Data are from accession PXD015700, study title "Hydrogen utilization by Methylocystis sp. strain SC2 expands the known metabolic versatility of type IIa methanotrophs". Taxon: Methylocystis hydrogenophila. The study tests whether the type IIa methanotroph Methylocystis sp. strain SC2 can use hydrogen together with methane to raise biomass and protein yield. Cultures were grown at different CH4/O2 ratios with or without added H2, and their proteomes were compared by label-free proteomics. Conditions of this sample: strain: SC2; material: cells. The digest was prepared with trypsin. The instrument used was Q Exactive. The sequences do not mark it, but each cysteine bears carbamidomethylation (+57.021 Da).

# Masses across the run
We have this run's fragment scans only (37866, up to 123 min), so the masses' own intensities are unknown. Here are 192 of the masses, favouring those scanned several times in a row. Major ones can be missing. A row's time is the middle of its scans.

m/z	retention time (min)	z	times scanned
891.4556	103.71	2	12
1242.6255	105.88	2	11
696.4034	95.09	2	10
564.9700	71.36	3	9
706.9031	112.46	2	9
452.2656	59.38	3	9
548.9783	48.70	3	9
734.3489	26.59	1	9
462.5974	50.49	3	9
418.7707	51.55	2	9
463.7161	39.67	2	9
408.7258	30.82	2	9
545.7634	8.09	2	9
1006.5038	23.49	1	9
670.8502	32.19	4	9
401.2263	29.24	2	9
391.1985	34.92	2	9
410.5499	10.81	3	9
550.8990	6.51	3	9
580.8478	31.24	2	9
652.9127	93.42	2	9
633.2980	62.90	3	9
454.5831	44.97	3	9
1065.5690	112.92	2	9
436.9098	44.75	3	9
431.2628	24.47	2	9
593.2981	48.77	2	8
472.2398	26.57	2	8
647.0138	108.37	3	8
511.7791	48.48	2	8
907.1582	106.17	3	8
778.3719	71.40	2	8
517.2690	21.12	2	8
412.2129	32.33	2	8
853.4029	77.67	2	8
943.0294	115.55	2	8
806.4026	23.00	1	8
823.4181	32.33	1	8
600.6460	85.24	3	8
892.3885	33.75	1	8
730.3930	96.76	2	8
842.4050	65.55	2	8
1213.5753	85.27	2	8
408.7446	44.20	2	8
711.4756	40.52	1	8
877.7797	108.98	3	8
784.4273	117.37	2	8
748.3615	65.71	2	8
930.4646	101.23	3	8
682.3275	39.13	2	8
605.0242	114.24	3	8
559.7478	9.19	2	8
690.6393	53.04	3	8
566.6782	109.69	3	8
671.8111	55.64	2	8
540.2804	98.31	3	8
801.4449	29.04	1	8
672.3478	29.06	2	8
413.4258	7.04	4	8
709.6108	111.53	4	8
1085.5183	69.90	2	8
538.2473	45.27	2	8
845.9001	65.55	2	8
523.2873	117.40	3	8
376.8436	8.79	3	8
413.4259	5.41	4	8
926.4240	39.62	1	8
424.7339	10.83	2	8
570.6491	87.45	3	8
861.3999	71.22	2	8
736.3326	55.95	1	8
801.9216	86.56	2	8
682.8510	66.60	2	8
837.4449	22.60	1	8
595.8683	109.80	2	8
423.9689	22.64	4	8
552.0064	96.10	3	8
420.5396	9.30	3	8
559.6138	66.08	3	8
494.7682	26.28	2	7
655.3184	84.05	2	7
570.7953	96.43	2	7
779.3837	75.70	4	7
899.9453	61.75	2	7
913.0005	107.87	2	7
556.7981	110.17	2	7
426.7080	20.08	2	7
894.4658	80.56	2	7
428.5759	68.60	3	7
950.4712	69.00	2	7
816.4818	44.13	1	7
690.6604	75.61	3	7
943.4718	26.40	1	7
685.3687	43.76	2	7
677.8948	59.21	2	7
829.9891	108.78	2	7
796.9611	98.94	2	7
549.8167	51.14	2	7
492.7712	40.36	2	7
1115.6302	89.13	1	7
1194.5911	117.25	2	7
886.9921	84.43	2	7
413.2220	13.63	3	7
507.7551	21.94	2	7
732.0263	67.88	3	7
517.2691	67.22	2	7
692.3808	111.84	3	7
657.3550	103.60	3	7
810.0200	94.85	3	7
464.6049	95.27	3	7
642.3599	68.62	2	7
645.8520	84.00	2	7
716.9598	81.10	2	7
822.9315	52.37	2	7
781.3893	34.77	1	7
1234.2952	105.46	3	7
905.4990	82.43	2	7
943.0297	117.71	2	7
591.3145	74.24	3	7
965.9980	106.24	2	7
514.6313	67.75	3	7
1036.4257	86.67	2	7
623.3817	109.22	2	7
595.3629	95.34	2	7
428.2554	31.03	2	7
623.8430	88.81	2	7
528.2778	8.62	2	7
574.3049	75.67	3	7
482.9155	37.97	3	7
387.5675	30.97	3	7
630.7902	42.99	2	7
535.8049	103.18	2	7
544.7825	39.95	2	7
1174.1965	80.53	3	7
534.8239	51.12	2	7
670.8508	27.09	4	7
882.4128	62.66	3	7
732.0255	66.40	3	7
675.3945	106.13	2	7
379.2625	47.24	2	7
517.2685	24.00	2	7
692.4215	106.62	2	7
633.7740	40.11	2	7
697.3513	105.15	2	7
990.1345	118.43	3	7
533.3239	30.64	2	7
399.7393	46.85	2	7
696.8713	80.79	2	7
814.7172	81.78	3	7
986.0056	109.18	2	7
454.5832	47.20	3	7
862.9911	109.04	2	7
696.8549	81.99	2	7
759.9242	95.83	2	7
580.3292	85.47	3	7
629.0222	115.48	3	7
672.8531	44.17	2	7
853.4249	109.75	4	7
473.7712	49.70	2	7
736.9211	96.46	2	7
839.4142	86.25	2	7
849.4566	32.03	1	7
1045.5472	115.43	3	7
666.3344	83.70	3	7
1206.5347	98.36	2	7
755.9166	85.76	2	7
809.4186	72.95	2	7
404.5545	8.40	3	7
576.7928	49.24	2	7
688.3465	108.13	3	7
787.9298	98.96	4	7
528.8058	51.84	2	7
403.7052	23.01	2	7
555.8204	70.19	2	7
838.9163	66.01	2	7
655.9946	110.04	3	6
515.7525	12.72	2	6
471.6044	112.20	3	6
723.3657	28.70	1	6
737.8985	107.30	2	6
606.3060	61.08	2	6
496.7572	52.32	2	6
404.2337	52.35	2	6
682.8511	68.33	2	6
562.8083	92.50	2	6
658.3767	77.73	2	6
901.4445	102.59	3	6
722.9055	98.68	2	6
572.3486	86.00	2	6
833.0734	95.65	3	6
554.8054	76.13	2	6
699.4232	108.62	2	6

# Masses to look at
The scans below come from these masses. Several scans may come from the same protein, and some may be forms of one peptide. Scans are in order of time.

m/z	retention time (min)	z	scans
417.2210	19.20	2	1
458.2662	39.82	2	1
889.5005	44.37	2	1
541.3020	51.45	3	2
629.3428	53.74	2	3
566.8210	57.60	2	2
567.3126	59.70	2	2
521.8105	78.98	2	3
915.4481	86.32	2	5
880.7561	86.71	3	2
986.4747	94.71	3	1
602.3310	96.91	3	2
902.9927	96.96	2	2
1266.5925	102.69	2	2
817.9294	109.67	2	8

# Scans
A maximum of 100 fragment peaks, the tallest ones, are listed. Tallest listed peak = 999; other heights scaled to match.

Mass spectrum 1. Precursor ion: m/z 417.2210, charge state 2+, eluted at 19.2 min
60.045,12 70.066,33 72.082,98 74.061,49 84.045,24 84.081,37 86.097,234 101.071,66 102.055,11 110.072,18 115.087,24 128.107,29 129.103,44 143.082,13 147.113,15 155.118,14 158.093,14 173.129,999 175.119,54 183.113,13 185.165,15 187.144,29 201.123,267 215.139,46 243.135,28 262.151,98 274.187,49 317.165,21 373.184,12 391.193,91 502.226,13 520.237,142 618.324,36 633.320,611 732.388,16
Explained peaks:
y1+: 175.119
y2+: 262.151
y3+: 391.193
y4+: 520.237
y5+: 633.320
y5++: 317.165
y6+: 732.388
b2+: 201.123
y1-NH3+: 158.093
y3-H2O+: 373.184
y4-H2O+: 502.226
b2-H2O+: 183.113
a1+: 74.061
a2+: 173.129
int(LE-CO): 215.139
int(LE): 243.135
imm S: 60.045
imm V: 72.082
imm E-H2O: 84.045
imm L/I: 86.097
imm E: 102.055
Proposed peptide: TVLEESR (99%)
Protein: 30S ribosomal protein S1 (EHO51_09570, A0A3G8M774, Methylocystis rosea)

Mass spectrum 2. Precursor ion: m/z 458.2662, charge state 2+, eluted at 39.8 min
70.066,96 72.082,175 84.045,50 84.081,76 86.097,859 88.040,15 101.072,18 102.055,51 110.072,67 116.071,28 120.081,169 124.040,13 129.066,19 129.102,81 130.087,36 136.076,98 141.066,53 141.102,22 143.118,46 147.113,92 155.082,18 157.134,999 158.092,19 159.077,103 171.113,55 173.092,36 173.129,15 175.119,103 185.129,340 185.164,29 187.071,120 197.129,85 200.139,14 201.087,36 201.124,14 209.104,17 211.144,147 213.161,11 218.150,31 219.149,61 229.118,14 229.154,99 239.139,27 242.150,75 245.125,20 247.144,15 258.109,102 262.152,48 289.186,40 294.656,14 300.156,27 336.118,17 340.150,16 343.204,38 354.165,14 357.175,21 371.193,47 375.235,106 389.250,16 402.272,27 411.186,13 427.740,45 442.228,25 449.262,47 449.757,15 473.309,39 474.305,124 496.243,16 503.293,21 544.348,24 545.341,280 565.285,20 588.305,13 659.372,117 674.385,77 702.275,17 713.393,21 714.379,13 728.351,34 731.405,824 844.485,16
Explained peaks:
y1+: 175.119
y2+: 262.152
y3+: 375.235
y4+: 474.305
y5+: 545.341
y6+: 674.385
y7+: 731.405
y8+: 844.485
b2+: 185.129
b3+: 242.150
b4+: 371.193
b5+: 442.228
y1-NH3+: 158.092
y2-NH3+: 245.125
y7-H2O+: 713.393
y7-NH3+: 714.379
a2+: 157.134
precursor-H2O++: 449.262
precursor-NH3++: 449.757
int(LG-CO): 143.118
int(GE-CO): 159.077
int(LG): 171.113
int(EA-CO): 173.092
int(IS-CO): 173.129
int(VI-CO): 185.164
int(GE): 187.071
int(EA): 201.087
int(IS): 201.124
int(VI): 213.161
int(GEA): 258.109
int(LGE): 300.156
int(GEAV): 357.175
imm V: 72.082
imm E-H2O: 84.045
imm L/I: 86.097
imm E: 102.055
Proposed peptide: ALGEAVISR (99%)
Protein: 30S ribosomal protein S1 (EHO51_09570, A0A3G8M774, Methylocystis rosea)

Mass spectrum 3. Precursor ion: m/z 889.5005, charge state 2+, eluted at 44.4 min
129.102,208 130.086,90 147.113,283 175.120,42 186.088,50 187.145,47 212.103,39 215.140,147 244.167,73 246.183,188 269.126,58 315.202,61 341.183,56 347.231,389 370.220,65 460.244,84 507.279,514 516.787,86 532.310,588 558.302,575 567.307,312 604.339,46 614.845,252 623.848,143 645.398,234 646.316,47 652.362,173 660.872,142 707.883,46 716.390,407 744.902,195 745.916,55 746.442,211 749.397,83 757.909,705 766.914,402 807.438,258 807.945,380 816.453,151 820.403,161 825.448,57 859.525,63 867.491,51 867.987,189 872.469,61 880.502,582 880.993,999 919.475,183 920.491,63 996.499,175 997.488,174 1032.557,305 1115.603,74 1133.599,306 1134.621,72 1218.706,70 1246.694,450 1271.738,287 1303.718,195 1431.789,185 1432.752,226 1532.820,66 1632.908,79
Explained peaks:
y1+: 147.113
y2+: 246.183
y3+: 347.231
y5+: 532.310
y6+: 645.398
y7+: 746.442
y8+: 859.525
y12+: 1271.738
b3+: 370.220
b4+: 507.279
b5+: 604.339
b7+: 820.403
b8+: 919.475
b8++: 460.244
b9+: 1032.557
b9++: 516.787
b10+: 1133.599
b10++: 567.307
b11+: 1246.694
b11++: 623.848
b12+: 1303.718
b12++: 652.362
b13+: 1431.789
b13++: 716.390
b14+: 1532.820
b14++: 766.914
b15++: 816.453
y1-H2O+: 129.102
y1-NH3+: 130.086
b10-H2O+: 1115.603
b10-H2O++: 558.302
b11-H2O++: 614.845
b13-NH3++: 707.883
b14-H2O++: 757.909
b15-H2O++: 807.438
b15-NH3++: 807.945
precursor-H2O++: 880.502
precursor-NH3++: 880.993
int(GQ): 186.088
int(LT-CO): 187.145
int(LT): 215.140
Proposed peptide: RVNHPSEVLTIGQTVK (99%)
Protein: 30S ribosomal protein S1 (EHO51_09570, A0A3G8M774, Methylocystis rosea)

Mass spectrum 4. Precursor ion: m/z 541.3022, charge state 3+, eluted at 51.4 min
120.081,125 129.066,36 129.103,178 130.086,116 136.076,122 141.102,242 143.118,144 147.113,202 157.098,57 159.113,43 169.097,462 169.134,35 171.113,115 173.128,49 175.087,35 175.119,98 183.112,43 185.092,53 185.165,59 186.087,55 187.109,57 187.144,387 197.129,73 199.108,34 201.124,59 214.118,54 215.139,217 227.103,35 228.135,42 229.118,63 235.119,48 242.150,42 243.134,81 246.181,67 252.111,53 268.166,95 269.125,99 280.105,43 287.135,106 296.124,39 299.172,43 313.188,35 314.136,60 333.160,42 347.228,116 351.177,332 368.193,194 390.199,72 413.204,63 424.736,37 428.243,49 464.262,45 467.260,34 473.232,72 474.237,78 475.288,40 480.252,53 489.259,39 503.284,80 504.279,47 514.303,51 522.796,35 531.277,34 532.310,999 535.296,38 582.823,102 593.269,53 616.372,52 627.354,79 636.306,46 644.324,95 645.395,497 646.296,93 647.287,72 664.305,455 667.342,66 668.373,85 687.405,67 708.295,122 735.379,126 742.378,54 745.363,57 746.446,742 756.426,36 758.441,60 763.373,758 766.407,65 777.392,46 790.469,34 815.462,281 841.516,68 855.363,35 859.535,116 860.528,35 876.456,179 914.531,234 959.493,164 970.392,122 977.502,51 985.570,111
Compared with scan 3, this peptide measures about 156.10 Da lighter. The peaks in common include scan 3's y1+, y2+, y3+, y5+, y6+ and y7+. Moved by the same mass: scan 3's b3+ to 214.118 (b2+ here), b4+ to 351.177 (b3+ here), b7+ to 664.305 (b6+ here), b8+ to 763.373 (b7+ here), b9+ to 876.456 (b8+ here).
Explained peaks:
y1+: 147.113
y2+: 246.181
y3+: 347.228
y4+: 475.288
y5+: 532.310
y6+: 645.395
y7+: 746.446
b2+: 214.118
b3+: 351.177
b6+: 664.305
b7+: 763.373
b8+: 876.456
b9+: 977.502
b9++: 489.259
y1-H2O+: 129.103
y1-NH3+: 130.086
y5-H2O+: 514.303
y8-H2O+: 841.516
y12-H2O++: 627.354
b6-H2O+: 646.296
b7-H2O+: 745.363
b9-H2O+: 959.493
b9-H2O++: 480.252
a6+: 636.306
a7+: 735.379
precursor-H2O+++: 535.296
int(IG-CO): 143.118
int(PS-CO): 157.098
int(IG): 171.113
int(TV-CO): 173.128
int(TV-H2O): 183.112
int(PS): 185.092
int(GQ): 186.087
int(LT-CO): 187.144
int(LT-H2O): 197.129
int(TV): 201.124
int(LT): 215.139
int(EV): 229.118
int(HP): 235.119
int(NH): 252.111
int(GQT-H2O): 269.125
int(GQT): 287.135
int(PSE-H2O): 296.124
int(IGQ): 299.172
int(PSE): 314.136
int(PSEV): 413.204
Proposed peptide: VNHPSEVLTIGQTVK (99%)
Protein: 30S ribosomal protein S1 (EHO51_09570, A0A3G8M774, Methylocystis rosea)

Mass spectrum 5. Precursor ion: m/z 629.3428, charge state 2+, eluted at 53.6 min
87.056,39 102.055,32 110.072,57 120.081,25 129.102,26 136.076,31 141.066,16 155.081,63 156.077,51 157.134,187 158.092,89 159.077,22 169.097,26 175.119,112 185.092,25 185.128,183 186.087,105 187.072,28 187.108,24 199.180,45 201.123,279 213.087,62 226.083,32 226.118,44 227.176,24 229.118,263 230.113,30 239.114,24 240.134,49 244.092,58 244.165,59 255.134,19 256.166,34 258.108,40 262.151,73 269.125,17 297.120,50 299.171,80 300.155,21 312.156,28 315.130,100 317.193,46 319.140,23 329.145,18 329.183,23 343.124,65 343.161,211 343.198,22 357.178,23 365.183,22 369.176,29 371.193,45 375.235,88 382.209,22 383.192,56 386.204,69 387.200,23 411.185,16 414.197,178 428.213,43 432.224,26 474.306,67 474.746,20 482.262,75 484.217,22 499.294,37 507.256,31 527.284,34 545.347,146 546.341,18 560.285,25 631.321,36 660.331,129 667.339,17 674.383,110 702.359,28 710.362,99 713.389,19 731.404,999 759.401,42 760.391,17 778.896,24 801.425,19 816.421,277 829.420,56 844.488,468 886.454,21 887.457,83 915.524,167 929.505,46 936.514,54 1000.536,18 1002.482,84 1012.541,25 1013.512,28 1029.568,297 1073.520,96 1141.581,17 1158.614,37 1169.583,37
Relative to scan 2, this peptide measures about 342.15 Da heavier. Recurring here: scan 2's y1+, y2+, y3+, y4+, y6+, y7+ and y8+. Shifted by that mass: scan 2's b2+ to 527.284 (b5+ here).
Explained peaks:
y1+: 175.119
y2+: 262.151
y3+: 375.235
y4+: 474.306
y6+: 674.383
y7+: 731.404
y8+: 844.488
y9+: 915.524
y10+: 1029.568
y11+: 1158.614
b2+: 229.118
b3+: 343.161
b4+: 414.197
b5+: 527.284
y1-NH3+: 158.092
y6-NH3++: 329.183
y7-H2O+: 713.389
y10-NH3+: 1012.541
y11-NH3+: 1141.581
a2+: 201.123
a4+: 386.204
int(AL-CO): 157.134
int(GE-CO): 159.077
int(AL): 185.128
int(NA): 186.087
int(GE): 187.072
int(EN-H2O): 226.083
int(EN): 244.092
int(GEA): 258.108
int(ENA-H2O): 297.120
int(NAL): 299.171
int(LGE): 300.155
int(ENA): 315.130
int(GEAV): 357.178
int(ALGE): 371.193
int(ENAL): 428.213
imm N: 87.056
imm E: 102.055
Proposed peptide: VENALGEAVISR (99%)
Protein: 30S ribosomal protein S1 (EHO51_09570, A0A3G8M774, Methylocystis rosea)

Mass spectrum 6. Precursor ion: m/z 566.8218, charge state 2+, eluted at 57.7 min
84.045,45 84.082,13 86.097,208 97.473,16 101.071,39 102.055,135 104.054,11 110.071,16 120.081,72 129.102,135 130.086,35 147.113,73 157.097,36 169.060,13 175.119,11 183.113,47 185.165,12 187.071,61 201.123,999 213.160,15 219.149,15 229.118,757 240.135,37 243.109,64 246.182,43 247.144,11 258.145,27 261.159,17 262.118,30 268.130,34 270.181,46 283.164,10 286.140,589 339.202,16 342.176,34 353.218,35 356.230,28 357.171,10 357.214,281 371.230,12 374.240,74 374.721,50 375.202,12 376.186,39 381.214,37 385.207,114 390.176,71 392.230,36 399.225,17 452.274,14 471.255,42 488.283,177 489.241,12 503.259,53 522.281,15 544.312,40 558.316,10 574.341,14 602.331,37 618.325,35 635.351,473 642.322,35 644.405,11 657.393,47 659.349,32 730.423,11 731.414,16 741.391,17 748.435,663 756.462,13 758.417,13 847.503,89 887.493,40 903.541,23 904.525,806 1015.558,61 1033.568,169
Explained peaks:
y1+: 147.113
y2+: 246.182
y3+: 374.240
y4+: 488.283
y5+: 635.351
y6+: 748.435
y6++: 374.721
y7+: 847.503
y8+: 904.525
y9+: 1033.568
b2+: 229.118
b3+: 286.140
b4+: 385.207
y1-H2O+: 129.102
y1-NH3+: 130.086
y3-H2O+: 356.230
y3-NH3+: 357.214
y4-NH3+: 471.255
y5-NH3+: 618.325
y6-NH3+: 731.414
y8-NH3+: 887.493
y9-H2O+: 1015.558
b3-H2O+: 268.130
b7-H2O+: 741.391
a2+: 201.123
a3+: 258.145
int(GV): 157.097
int(EG-H2O): 169.060
int(VI-CO): 185.165
int(EG): 187.071
int(VI): 213.160
int(NQ): 243.109
int(IF): 261.159
int(FN): 262.118
int(GVI): 270.181
int(NQV): 342.176
int(IFN): 375.202
int(FNQ): 390.176
int(EGVI): 399.225
int(IFNQ): 503.259
imm E-H2O: 84.045
imm K-NH3: 84.082
imm L/I: 86.097
imm Q: 101.071
imm E: 102.055
imm F: 120.081
Proposed peptide: VEGVIFNQVK (99%)
Protein: 30S ribosomal protein S1 (EHO51_09570, A0A3G8M774, Methylocystis rosea)

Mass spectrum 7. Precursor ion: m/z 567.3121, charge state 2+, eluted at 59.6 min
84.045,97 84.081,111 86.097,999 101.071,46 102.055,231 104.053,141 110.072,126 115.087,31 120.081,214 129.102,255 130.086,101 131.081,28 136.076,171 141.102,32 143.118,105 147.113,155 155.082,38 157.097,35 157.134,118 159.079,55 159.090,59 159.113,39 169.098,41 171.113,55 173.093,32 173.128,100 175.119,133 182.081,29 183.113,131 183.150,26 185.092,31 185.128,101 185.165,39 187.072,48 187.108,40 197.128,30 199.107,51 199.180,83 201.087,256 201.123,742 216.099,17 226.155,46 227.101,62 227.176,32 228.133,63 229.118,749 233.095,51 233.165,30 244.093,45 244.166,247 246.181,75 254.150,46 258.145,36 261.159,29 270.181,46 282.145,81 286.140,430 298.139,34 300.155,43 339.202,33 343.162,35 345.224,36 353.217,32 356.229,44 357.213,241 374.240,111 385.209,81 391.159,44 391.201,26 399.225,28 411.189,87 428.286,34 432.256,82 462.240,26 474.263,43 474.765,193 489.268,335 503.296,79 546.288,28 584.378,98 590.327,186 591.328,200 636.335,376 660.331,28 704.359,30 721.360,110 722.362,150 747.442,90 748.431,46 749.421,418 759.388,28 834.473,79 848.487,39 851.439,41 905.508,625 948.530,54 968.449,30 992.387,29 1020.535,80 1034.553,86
Relative to scan 6, the neutral mass is about 0.98 Da heavier. Shared peaks include scan 6's b2+, b3+, b4+, y1+, y2+ and y3+. Moved by the same mass: scan 6's y4+ to 489.268, y5+ to 636.335, y6+ to 749.421, y7+ to 848.487, y8+ to 905.508.
Explained peaks:
y1+: 147.113
y2+: 246.181
y3+: 374.240
y4+: 489.268
y5+: 636.335
y6+: 749.421
y7+: 848.487
y8+: 905.508
y9+: 1034.553
b2+: 229.118
b3+: 286.140
b4+: 385.209
y1-H2O+: 129.102
y1-NH3+: 130.086
y3-H2O+: 356.229
y3-NH3+: 357.213
a2+: 201.123
a3+: 258.145
int(GV): 157.097
int(EG): 187.072
int(N(+0.98)Q-CO): 216.099
int(QV): 228.133
int(IF-CO): 233.165
int(N(+0.98)Q): 244.093
int(IF): 261.159
int(GVI): 270.181
int(N(+0.98)QV): 343.162
int(FN(+0.98)Q): 391.159
int(EGVI): 399.225
imm E-H2O: 84.045
imm K-NH3: 84.081
imm L/I: 86.097
imm Q: 101.071
imm E: 102.055
imm F: 120.081
Proposed peptide: VEGVIFN(+0.98)QVK (99%)
Protein: 30S ribosomal protein S1 (EHO51_09570, A0A3G8M774, Methylocystis rosea)

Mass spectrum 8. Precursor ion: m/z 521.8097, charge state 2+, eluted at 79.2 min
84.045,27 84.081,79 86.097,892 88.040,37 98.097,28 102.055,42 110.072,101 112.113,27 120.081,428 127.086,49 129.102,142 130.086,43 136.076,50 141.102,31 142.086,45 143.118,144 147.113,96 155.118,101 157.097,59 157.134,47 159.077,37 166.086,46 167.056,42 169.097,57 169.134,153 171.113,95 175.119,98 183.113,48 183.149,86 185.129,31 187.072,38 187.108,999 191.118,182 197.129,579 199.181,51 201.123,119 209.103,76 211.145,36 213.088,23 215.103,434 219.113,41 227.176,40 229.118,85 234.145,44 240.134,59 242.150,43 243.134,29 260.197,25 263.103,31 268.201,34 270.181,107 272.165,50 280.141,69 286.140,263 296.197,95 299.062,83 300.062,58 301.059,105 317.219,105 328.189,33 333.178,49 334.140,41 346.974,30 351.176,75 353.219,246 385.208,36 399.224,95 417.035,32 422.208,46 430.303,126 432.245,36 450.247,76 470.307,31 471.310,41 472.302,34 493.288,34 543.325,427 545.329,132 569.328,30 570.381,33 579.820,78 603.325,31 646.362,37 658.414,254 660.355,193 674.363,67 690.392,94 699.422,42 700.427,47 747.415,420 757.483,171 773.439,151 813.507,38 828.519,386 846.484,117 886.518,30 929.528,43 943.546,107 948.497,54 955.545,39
Explained peaks:
y1+: 147.113
y2+: 260.197
y3+: 317.219
y4+: 430.303
y5+: 545.329
y6+: 658.414
y7+: 757.483
y8+: 828.519
b2+: 215.103
b3+: 286.140
b4+: 385.208
y1-H2O+: 129.102
y1-NH3+: 130.086
a1+: 88.040
a2+: 187.108
int(VAV): 270.181
int(VID): 328.189
int(AVID): 399.224
imm K-NH3: 84.081
imm L/I: 86.097
Proposed peptide: DVAVIDIGLK (99%)
Protein: 30S ribosomal protein S1 (EHO51_09570, A0A3G8M774, Methylocystis rosea)

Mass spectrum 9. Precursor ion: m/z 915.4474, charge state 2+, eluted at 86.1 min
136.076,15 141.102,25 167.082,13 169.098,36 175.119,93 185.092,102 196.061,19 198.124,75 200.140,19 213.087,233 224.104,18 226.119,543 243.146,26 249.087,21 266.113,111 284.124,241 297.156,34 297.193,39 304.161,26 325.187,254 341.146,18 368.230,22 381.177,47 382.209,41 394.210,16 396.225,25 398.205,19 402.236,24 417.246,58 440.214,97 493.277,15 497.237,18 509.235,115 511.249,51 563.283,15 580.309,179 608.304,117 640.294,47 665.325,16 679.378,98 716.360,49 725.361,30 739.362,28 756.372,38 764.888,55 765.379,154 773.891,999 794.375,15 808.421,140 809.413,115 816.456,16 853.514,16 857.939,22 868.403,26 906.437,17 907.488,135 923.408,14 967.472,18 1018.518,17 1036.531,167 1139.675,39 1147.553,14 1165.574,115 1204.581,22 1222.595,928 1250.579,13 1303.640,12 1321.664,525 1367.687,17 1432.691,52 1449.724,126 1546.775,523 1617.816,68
Explained peaks:
y1+: 175.119
y2+: 304.161
y3+: 417.246
y4+: 580.309
y5+: 679.378
y6+: 808.421
y7+: 907.488
y8+: 1036.531
y9+: 1165.574
y10+: 1222.595
y11+: 1321.664
y12+: 1449.724
y12++: 725.361
y13+: 1546.775
y13++: 773.891
y14+: 1617.816
y14++: 809.413
y15++: 857.939
b2+: 213.087
b3+: 284.124
b4+: 381.177
b5+: 509.235
b6+: 608.304
b7+: 665.325
b8+: 794.375
b9+: 923.408
b12+: 1250.579
y4-NH3+: 563.283
y8-H2O+: 1018.518
y9-H2O+: 1147.553
y10-H2O+: 1204.581
y12-NH3+: 1432.691
y12-H2O++: 716.360
y13-H2O++: 764.888
y13-NH3++: 765.379
b3-H2O+: 266.113
a2+: 185.092
precursor-H2O++: 906.437
int(PA-CO): 141.102
int(PA): 169.098
int(PQ-CO): 198.124
int(PQ): 226.119
int(APQ): 297.156
int(PQV): 325.187
int(PQVG): 382.209
int(PAPQ): 394.210
int(APQV): 396.225
int(PAPQV): 493.277
int(PQVGE): 511.249
int(PQVGEE): 640.294
imm Y: 136.076
Proposed peptide: DPAPQVGEEVEVYLER (99%)
Protein: 30S ribosomal protein S1 (EHO51_09570, A0A3G8M774, Methylocystis rosea)

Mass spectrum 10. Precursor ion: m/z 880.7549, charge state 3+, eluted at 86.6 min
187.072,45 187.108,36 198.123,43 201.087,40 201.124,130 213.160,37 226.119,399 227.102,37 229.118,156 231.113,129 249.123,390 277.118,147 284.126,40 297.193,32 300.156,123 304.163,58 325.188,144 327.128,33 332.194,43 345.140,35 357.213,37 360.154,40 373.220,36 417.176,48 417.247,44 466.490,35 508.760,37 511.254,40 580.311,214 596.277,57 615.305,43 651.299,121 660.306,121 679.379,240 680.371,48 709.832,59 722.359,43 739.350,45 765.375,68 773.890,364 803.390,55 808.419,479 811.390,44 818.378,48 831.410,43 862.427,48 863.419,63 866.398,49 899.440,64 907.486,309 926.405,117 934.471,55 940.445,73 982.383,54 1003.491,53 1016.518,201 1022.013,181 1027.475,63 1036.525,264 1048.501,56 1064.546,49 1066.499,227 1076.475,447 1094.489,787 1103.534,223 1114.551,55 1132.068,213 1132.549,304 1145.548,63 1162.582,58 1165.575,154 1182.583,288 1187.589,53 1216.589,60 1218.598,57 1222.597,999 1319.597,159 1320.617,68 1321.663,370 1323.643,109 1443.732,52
Against scan 9, the neutral mass is about 810.36 Da heavier. Recurring here: scan 9's y5+, y6+, y7+, y8+, y9+, y10+, y11+ and y13++. Shifted by that mass: scan 9's b3+ to 1094.489 (b10+ here), b5+ to 1319.597 (b12+ here).
Explained peaks:
y2+: 304.163
y3+: 417.247
y4+: 580.311
y5+: 679.379
y6+: 808.419
y7+: 907.486
y8+: 1036.525
y9+: 1165.575
y10+: 1222.597
y11+: 1321.663
y13++: 773.890
y18++: 1022.013
y19++: 1103.534
y20++: 1132.068
y21++: 1182.583
b2+: 277.118
b8+: 926.405
b10+: 1094.489
b11++: 596.277
b12+: 1319.597
b12++: 660.306
b13++: 709.832
y13-NH3++: 765.375
b3-H2O+: 360.154
b4-H2O+: 417.176
b10-H2O+: 1076.475
b12-H2O++: 651.299
a2+: 249.123
a10+: 1066.499
int(GE): 187.072
int(PQ-CO): 198.123
int(EV-CO): 201.124
int(PQ): 226.119
int(EV): 229.118
int(DPA): 284.126
int(PQV): 325.188
int(PQVGE): 511.254
Proposed peptide: EFTGYGRDPAPQVGEEVEVYLER (99%)
Protein: 30S ribosomal protein S1 (EHO51_09570, A0A3G8M774, Methylocystis rosea)

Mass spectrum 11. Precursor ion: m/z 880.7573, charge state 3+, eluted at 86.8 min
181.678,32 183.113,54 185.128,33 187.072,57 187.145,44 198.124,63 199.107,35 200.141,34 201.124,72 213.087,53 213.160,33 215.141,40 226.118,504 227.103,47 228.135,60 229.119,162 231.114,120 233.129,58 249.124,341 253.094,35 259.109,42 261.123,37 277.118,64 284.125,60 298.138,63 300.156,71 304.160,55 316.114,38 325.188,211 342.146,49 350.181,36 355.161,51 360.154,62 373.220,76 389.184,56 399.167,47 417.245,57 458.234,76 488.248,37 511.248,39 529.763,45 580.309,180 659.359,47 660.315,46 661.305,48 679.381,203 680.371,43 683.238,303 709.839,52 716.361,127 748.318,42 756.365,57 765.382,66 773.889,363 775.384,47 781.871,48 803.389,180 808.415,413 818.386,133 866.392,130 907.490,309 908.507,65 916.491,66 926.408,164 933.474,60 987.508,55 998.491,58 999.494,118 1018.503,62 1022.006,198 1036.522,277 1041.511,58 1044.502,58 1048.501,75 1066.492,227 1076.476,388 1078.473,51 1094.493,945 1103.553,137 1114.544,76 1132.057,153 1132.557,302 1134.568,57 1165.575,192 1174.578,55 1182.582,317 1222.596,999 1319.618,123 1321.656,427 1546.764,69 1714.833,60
Same precursor as scan 10 and at about the same time. The peaks in common include that scan's y9+, y10+, y11+, y13++, y18++, y19++, y20++ and y21++.
Explained peaks:
y2+: 304.160
y3+: 417.245
y4+: 580.309
y5+: 679.381
y6+: 808.415
y7+: 907.490
y8+: 1036.522
y9+: 1165.575
y10+: 1222.596
y11+: 1321.656
y13+: 1546.764
y13++: 773.889
y15+: 1714.833
y18++: 1022.006
y19++: 1103.553
y20++: 1132.057
y21++: 1182.582
b2+: 277.118
b8+: 926.408
b10+: 1094.493
b12+: 1319.618
b12++: 660.315
b13++: 709.839
y8-H2O+: 1018.503
y12-H2O++: 716.361
y13-NH3++: 765.382
b2-H2O+: 259.109
b3-H2O+: 360.154
b10-H2O+: 1076.476
a2+: 249.124
a10+: 1066.492
int(GE): 187.072
int(PQ-CO): 198.124
int(QV-CO): 200.141
int(EV-CO): 201.124
int(DP): 213.087
int(PQ): 226.118
int(QV): 228.135
int(EV): 229.119
int(DPA): 284.125
int(GEE): 316.114
int(PQV): 325.188
int(PQVGE): 511.248
y20++ iso1: 1132.557
Proposed peptide: EFTGYGRDPAPQVGEEVEVYLER (99%)
Protein: 30S ribosomal protein S1 (EHO51_09570, A0A3G8M774, Methylocystis rosea)

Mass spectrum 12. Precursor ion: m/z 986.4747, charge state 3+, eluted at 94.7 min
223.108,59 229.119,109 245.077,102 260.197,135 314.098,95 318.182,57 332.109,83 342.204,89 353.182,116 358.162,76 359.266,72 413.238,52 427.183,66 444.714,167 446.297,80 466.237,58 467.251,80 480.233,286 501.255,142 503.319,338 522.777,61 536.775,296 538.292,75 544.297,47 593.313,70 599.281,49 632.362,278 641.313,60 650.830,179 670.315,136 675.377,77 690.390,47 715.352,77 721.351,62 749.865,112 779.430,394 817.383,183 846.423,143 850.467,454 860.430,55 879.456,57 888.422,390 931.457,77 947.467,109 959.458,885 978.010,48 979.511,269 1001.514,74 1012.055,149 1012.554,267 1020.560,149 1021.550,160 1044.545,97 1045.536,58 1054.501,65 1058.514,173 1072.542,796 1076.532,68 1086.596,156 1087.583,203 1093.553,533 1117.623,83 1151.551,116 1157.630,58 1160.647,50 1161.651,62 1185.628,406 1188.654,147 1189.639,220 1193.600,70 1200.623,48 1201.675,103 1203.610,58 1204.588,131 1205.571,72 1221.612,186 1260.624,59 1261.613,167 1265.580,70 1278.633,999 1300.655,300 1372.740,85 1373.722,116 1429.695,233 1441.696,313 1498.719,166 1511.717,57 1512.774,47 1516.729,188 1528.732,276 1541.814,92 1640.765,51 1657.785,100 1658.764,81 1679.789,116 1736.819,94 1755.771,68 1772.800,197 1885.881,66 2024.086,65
Explained peaks:
y2+: 260.197
y3+: 359.266
y4+: 446.297
y5+: 503.319
y6+: 632.362
y7+: 779.430
y8+: 850.467
y9+: 979.511
y10+: 1093.553
y11+: 1221.612
y12+: 1278.633
y13+: 1441.696
y13++: 721.351
y14+: 1528.732
y15+: 1657.785
y16+: 1772.800
y17+: 1885.881
b6+: 670.315
b7+: 817.383
b8+: 888.422
b8++: 444.714
b9+: 959.458
b9++: 480.233
b10+: 1072.542
b10++: 536.775
b11+: 1185.628
b11++: 593.313
b12+: 1300.655
b12++: 650.830
b13+: 1429.695
b13++: 715.352
b14+: 1516.729
b15+: 1679.789
b16+: 1736.819
y10-NH3+: 1076.532
y11-H2O+: 1203.610
y11-NH3+: 1204.588
y12-H2O+: 1260.624
y12-NH3+: 1261.613
y16-NH3+: 1755.771
b14-H2O+: 1498.719
b14-H2O++: 749.865
a8+: 860.430
a10+: 1044.545
a11+: 1157.630
int(LD): 229.119
int(ED): 245.077
int(DES-H2O): 314.098
int(DES): 332.109
int(LLD): 342.204
int(LDE): 358.162
int(ALLD): 413.238
int(PTRED): 599.281
Proposed peptide: APTREDFAALLDESYGQNEAFEGSVIK (99%)
Protein: 30S ribosomal protein S1 (EHO51_09570, A0A3G8M774, Methylocystis rosea)

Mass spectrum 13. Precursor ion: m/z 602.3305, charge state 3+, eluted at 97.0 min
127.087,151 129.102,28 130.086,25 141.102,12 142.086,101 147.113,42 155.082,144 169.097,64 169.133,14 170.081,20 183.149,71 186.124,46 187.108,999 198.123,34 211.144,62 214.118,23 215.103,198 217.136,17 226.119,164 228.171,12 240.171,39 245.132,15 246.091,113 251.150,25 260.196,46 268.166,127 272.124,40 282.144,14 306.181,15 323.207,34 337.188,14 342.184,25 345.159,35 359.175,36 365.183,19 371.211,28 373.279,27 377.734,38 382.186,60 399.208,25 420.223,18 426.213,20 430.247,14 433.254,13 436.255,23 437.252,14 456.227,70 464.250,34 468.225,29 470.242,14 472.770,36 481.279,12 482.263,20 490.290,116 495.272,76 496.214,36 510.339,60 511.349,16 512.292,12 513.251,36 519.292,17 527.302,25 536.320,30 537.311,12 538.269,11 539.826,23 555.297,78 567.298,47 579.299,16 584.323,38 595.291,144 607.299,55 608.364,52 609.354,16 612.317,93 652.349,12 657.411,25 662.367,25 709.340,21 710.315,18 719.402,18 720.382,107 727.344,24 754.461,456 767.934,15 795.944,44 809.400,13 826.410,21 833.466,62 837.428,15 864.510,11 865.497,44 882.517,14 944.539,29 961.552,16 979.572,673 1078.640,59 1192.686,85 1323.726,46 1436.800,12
Explained peaks:
y1+: 147.113
y2+: 260.196
y3+: 373.279
y4+: 510.339
y5+: 657.411
y6+: 754.461
y6++: 377.734
y7+: 882.517
y8+: 979.572
y8++: 490.290
y9+: 1078.640
y9++: 539.826
y10+: 1192.686
y11+: 1323.726
y11++: 662.367
y12+: 1436.800
y14++: 795.944
b2+: 215.103
b3+: 272.124
b5+: 482.263
b7+: 727.344
b8+: 826.410
y1-H2O+: 129.102
y1-NH3+: 130.086
y7-NH3+: 865.497
y7-NH3++: 433.254
b5-H2O+: 464.250
b6-H2O+: 595.291
b7-H2O+: 709.340
b7-NH3+: 710.315
a2+: 187.108
int(GP-CO): 127.087
int(GP): 155.082
int(PL-CO): 183.149
int(NV-CO): 186.124
int(PQ-CO): 198.123
int(PL): 211.144
int(NV): 214.118
int(LM-CO): 217.136
int(PQ): 226.119
int(LM): 245.132
int(MN): 246.091
int(HI): 251.150
int(GPL): 268.166
int(PLM): 342.184
int(MNV): 345.159
int(LMN): 359.175
int(PFH): 382.186
int(GPLM): 399.208
int(PLMN): 456.227
int(PQPF): 470.242
int(PFHI): 495.272
int(PLMNV): 555.297
int(PQPFH): 607.299
int(PLMNVP): 652.349
int(PQPFHI): 720.382
Proposed peptide: DVGPLMNVPQPFHILK (99%)
Protein: 30S ribosomal protein S1 (EHO51_09570, A0A3G8M774, Methylocystis rosea)

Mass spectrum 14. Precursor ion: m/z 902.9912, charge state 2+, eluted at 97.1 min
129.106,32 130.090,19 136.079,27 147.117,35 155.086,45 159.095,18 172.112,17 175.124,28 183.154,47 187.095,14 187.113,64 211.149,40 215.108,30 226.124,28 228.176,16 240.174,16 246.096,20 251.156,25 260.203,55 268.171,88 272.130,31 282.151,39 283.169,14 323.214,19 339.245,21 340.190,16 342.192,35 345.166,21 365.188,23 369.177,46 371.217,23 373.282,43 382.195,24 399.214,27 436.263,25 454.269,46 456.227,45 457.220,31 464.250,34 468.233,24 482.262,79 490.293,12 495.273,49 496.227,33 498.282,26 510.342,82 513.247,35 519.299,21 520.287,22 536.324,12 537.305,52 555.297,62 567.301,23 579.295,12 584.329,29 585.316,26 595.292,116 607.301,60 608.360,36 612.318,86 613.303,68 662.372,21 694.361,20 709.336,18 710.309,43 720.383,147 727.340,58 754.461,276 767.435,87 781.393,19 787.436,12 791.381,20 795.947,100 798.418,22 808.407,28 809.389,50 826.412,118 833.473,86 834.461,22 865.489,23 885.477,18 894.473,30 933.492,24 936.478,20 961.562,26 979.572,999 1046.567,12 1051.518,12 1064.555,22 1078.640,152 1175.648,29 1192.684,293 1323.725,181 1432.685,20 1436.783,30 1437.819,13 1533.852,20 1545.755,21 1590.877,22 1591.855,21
Same neutral mass as scan 13, at another charge and at about the same time. Shared peaks include that scan's y6+, y8+, y8++, y9+, y10+, y11+, y11++ and y14++.
Explained peaks:
y3+: 373.282
y4+: 510.342
y6+: 754.461
y8+: 979.572
y8++: 490.293
y9+: 1078.640
y10+: 1192.684
y11+: 1323.725
y11++: 662.372
y13+: 1533.852
y13++: 767.435
y14+: 1590.877
y14++: 795.947
b4+: 369.177
b5+: 482.262
b6+: 613.303
b7+: 727.340
b8+: 826.412
b10+: 1051.518
b13+: 1432.685
y7-NH3+: 865.489
y10-NH3+: 1175.648
y14-NH3++: 787.436
b5-H2O+: 464.250
b6-H2O+: 595.292
b7-H2O+: 709.336
b7-NH3+: 710.309
b8-H2O+: 808.407
b8-NH3+: 809.389
a5+: 454.269
a8+: 798.418
precursor-NH3++: 894.473
int(PLMN): 456.227
int(PFHI): 495.273
int(PLMNV): 555.297
int(PQPFH): 607.301
int(PQPFHI): 720.383
Proposed peptide: DVGPLMNVPQPFHILK (99%)
Protein: 30S ribosomal protein S1 (EHO51_09570, A0A3G8M774, Methylocystis rosea)

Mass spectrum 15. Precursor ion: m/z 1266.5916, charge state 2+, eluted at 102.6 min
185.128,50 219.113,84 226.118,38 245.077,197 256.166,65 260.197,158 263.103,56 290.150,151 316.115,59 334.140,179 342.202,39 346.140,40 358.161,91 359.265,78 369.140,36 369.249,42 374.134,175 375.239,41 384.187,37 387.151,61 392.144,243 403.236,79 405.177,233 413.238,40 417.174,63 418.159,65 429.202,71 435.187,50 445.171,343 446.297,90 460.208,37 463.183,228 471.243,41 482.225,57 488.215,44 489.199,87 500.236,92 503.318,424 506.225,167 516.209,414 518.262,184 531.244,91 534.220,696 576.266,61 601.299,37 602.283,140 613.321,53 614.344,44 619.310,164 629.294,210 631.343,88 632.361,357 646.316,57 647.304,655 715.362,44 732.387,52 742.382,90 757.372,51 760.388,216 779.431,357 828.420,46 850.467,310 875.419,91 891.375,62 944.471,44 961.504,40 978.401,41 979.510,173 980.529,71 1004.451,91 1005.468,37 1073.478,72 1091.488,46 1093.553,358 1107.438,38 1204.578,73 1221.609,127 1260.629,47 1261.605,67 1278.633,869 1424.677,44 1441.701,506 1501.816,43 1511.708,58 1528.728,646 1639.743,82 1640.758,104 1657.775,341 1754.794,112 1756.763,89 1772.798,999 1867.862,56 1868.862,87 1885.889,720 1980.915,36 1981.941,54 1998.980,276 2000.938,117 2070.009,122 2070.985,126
Relative to scan 12, the neutral mass is about 425.23 Da lighter. Shared peaks include scan 12's y10+, y11+, y12+, y13+, y14+, y15+, y16+ and y17+. Shifted by that mass: that scan's b6+ to 245.077 (b2+ here), b7+ to 392.144 (b3+ here), b8+ to 463.183 (b4+ here), b9+ to 534.220 (b5+ here), b10+ to 647.304 (b6+ here).
Explained peaks:
y2+: 260.197
y3+: 359.265
y4+: 446.297
y5+: 503.318
y6+: 632.361
y7+: 779.431
y8+: 850.467
y9+: 979.510
y10+: 1093.553
y11+: 1221.609
y12+: 1278.633
y13+: 1441.701
y14+: 1528.728
y15+: 1657.775
y16+: 1772.798
y17+: 1885.889
y18+: 1998.980
y19+: 2070.009
b2+: 245.077
b3+: 392.144
b4+: 463.183
b5+: 534.220
b6+: 647.304
b7+: 760.388
b8+: 875.419
b9+: 1004.451
b10+: 1091.488
y9-H2O+: 961.504
y11-NH3+: 1204.578
y12-H2O+: 1260.629
y12-NH3+: 1261.605
y13-NH3+: 1424.677
y14-NH3+: 1511.708
y15-NH3+: 1640.758
y16-H2O+: 1754.794
y17-H2O+: 1867.862
y17-NH3+: 1868.862
y18-NH3+: 1981.941
b3-H2O+: 374.134
b4-H2O+: 445.171
b5-H2O+: 516.209
b6-H2O+: 629.294
b7-H2O+: 742.382
b10-H2O+: 1073.478
a4+: 435.187
a5+: 506.225
a6+: 619.310
int(AL): 185.128
int(FA): 219.113
int(AAL): 256.166
int(DF): 263.103
int(FAA): 290.150
int(DFA): 334.140
int(LLD): 342.202
int(LDE): 358.161
int(AALL): 369.249
int(FAAL): 403.236
int(DFAA): 405.177
int(ALLD): 413.238
int(LLDE): 471.243
Proposed peptide: EDFAALLDESYGQNEAFEGSVIK (99%)
Protein: 30S ribosomal protein S1 (EHO51_09570, A0A3G8M774, Methylocystis rosea)

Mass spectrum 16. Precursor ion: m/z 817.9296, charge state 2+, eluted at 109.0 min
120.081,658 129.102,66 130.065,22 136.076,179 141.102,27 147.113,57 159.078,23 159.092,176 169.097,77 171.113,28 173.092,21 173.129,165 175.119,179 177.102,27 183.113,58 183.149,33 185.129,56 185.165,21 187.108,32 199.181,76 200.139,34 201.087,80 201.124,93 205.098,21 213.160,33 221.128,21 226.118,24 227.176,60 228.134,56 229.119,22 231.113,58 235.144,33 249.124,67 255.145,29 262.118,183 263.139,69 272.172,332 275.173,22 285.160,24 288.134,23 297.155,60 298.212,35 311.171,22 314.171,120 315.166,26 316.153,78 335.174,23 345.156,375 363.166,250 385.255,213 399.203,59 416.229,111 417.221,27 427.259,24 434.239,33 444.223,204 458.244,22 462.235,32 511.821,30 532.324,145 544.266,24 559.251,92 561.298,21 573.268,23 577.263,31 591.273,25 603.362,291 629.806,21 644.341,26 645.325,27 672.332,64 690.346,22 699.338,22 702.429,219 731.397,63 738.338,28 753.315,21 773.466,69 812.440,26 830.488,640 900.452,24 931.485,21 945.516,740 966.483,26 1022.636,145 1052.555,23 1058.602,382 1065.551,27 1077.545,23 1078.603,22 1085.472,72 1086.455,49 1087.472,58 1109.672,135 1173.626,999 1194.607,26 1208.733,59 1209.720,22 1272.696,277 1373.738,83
Explained peaks:
y1+: 175.119
y2+: 272.172
y3+: 385.255
y4+: 532.324
y5+: 603.362
y6+: 702.429
y7+: 773.466
y8+: 830.488
y9+: 945.516
y10+: 1058.602
y11+: 1173.626
y12+: 1272.696
y13+: 1373.738
b3+: 262.118
b4+: 363.166
b5+: 462.235
b6+: 577.263
b7+: 690.346
y2-NH3+: 255.145
b4-H2O+: 345.156
b5-H2O+: 444.223
b6-H2O+: 559.251
b7-H2O+: 672.332
a4+: 335.174
a5+: 434.239
int(AV): 171.113
int(TV-CO): 173.129
int(GF-CO): 177.102
int(TV-H2O): 183.113
int(TV): 201.124
int(GF): 205.098
int(FT-CO): 221.128
int(GAV): 228.134
int(DL): 229.119
int(FT-H2O): 231.113
int(FT): 249.124
int(TVD): 316.153
imm F: 120.081
Proposed peptide: GGFTVDLDGAVAFLPR (99%)
Protein: 30S ribosomal protein S1 (EHO51_09570, A0A3G8M774, Methylocystis rosea)

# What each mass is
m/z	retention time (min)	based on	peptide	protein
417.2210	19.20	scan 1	TVLEESR	30S ribosomal protein S1 (A0A3G8M774)
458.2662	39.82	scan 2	ALGEAVISR	30S ribosomal protein S1 (A0A3G8M774)
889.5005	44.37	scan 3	RVNHPSEVLTIGQTVK	30S ribosomal protein S1 (A0A3G8M774)
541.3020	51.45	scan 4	VNHPSEVLTIGQTVK	30S ribosomal protein S1 (A0A3G8M774)
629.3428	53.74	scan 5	VENALGEAVISR	30S ribosomal protein S1 (A0A3G8M774)
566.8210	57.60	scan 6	VEGVIFNQVK	30S ribosomal protein S1 (A0A3G8M774)
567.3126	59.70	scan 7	VEGVIFN(+0.98)QVK	30S ribosomal protein S1 (A0A3G8M774)
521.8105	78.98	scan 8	DVAVIDIGLK	30S ribosomal protein S1 (A0A3G8M774)
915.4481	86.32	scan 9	DPAPQVGEEVEVYLER	30S ribosomal protein S1 (A0A3G8M774)
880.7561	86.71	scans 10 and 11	EFTGYGRDPAPQVGEEVEVYLER	30S ribosomal protein S1 (A0A3G8M774)
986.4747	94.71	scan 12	APTREDFAALLDESYGQNEAFEGSVIK	30S ribosomal protein S1 (A0A3G8M774)
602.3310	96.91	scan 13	DVGPLMNVPQPFHILK	30S ribosomal protein S1 (A0A3G8M774)
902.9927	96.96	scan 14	DVGPLMNVPQPFHILK	30S ribosomal protein S1 (A0A3G8M774)
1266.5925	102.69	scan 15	EDFAALLDESYGQNEAFEGSVIK	30S ribosomal protein S1 (A0A3G8M774)
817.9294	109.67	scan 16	GGFTVDLDGAVAFLPR	30S ribosomal protein S1 (A0A3G8M774)

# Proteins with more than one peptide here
- Scans 1, 2, 3, 4, 5, 6, 7, 8, 9, 10, 11, 12, 13, 14, 15 and 16: 13 peptides of 30S ribosomal protein S1 (EHO51_09570, A0A3G8M774, Methylocystis rosea). These scans cover residues 8-34, 43-52, 61-95, 117-142, 152-167, 181-187 and 236-251 of its 581 residues.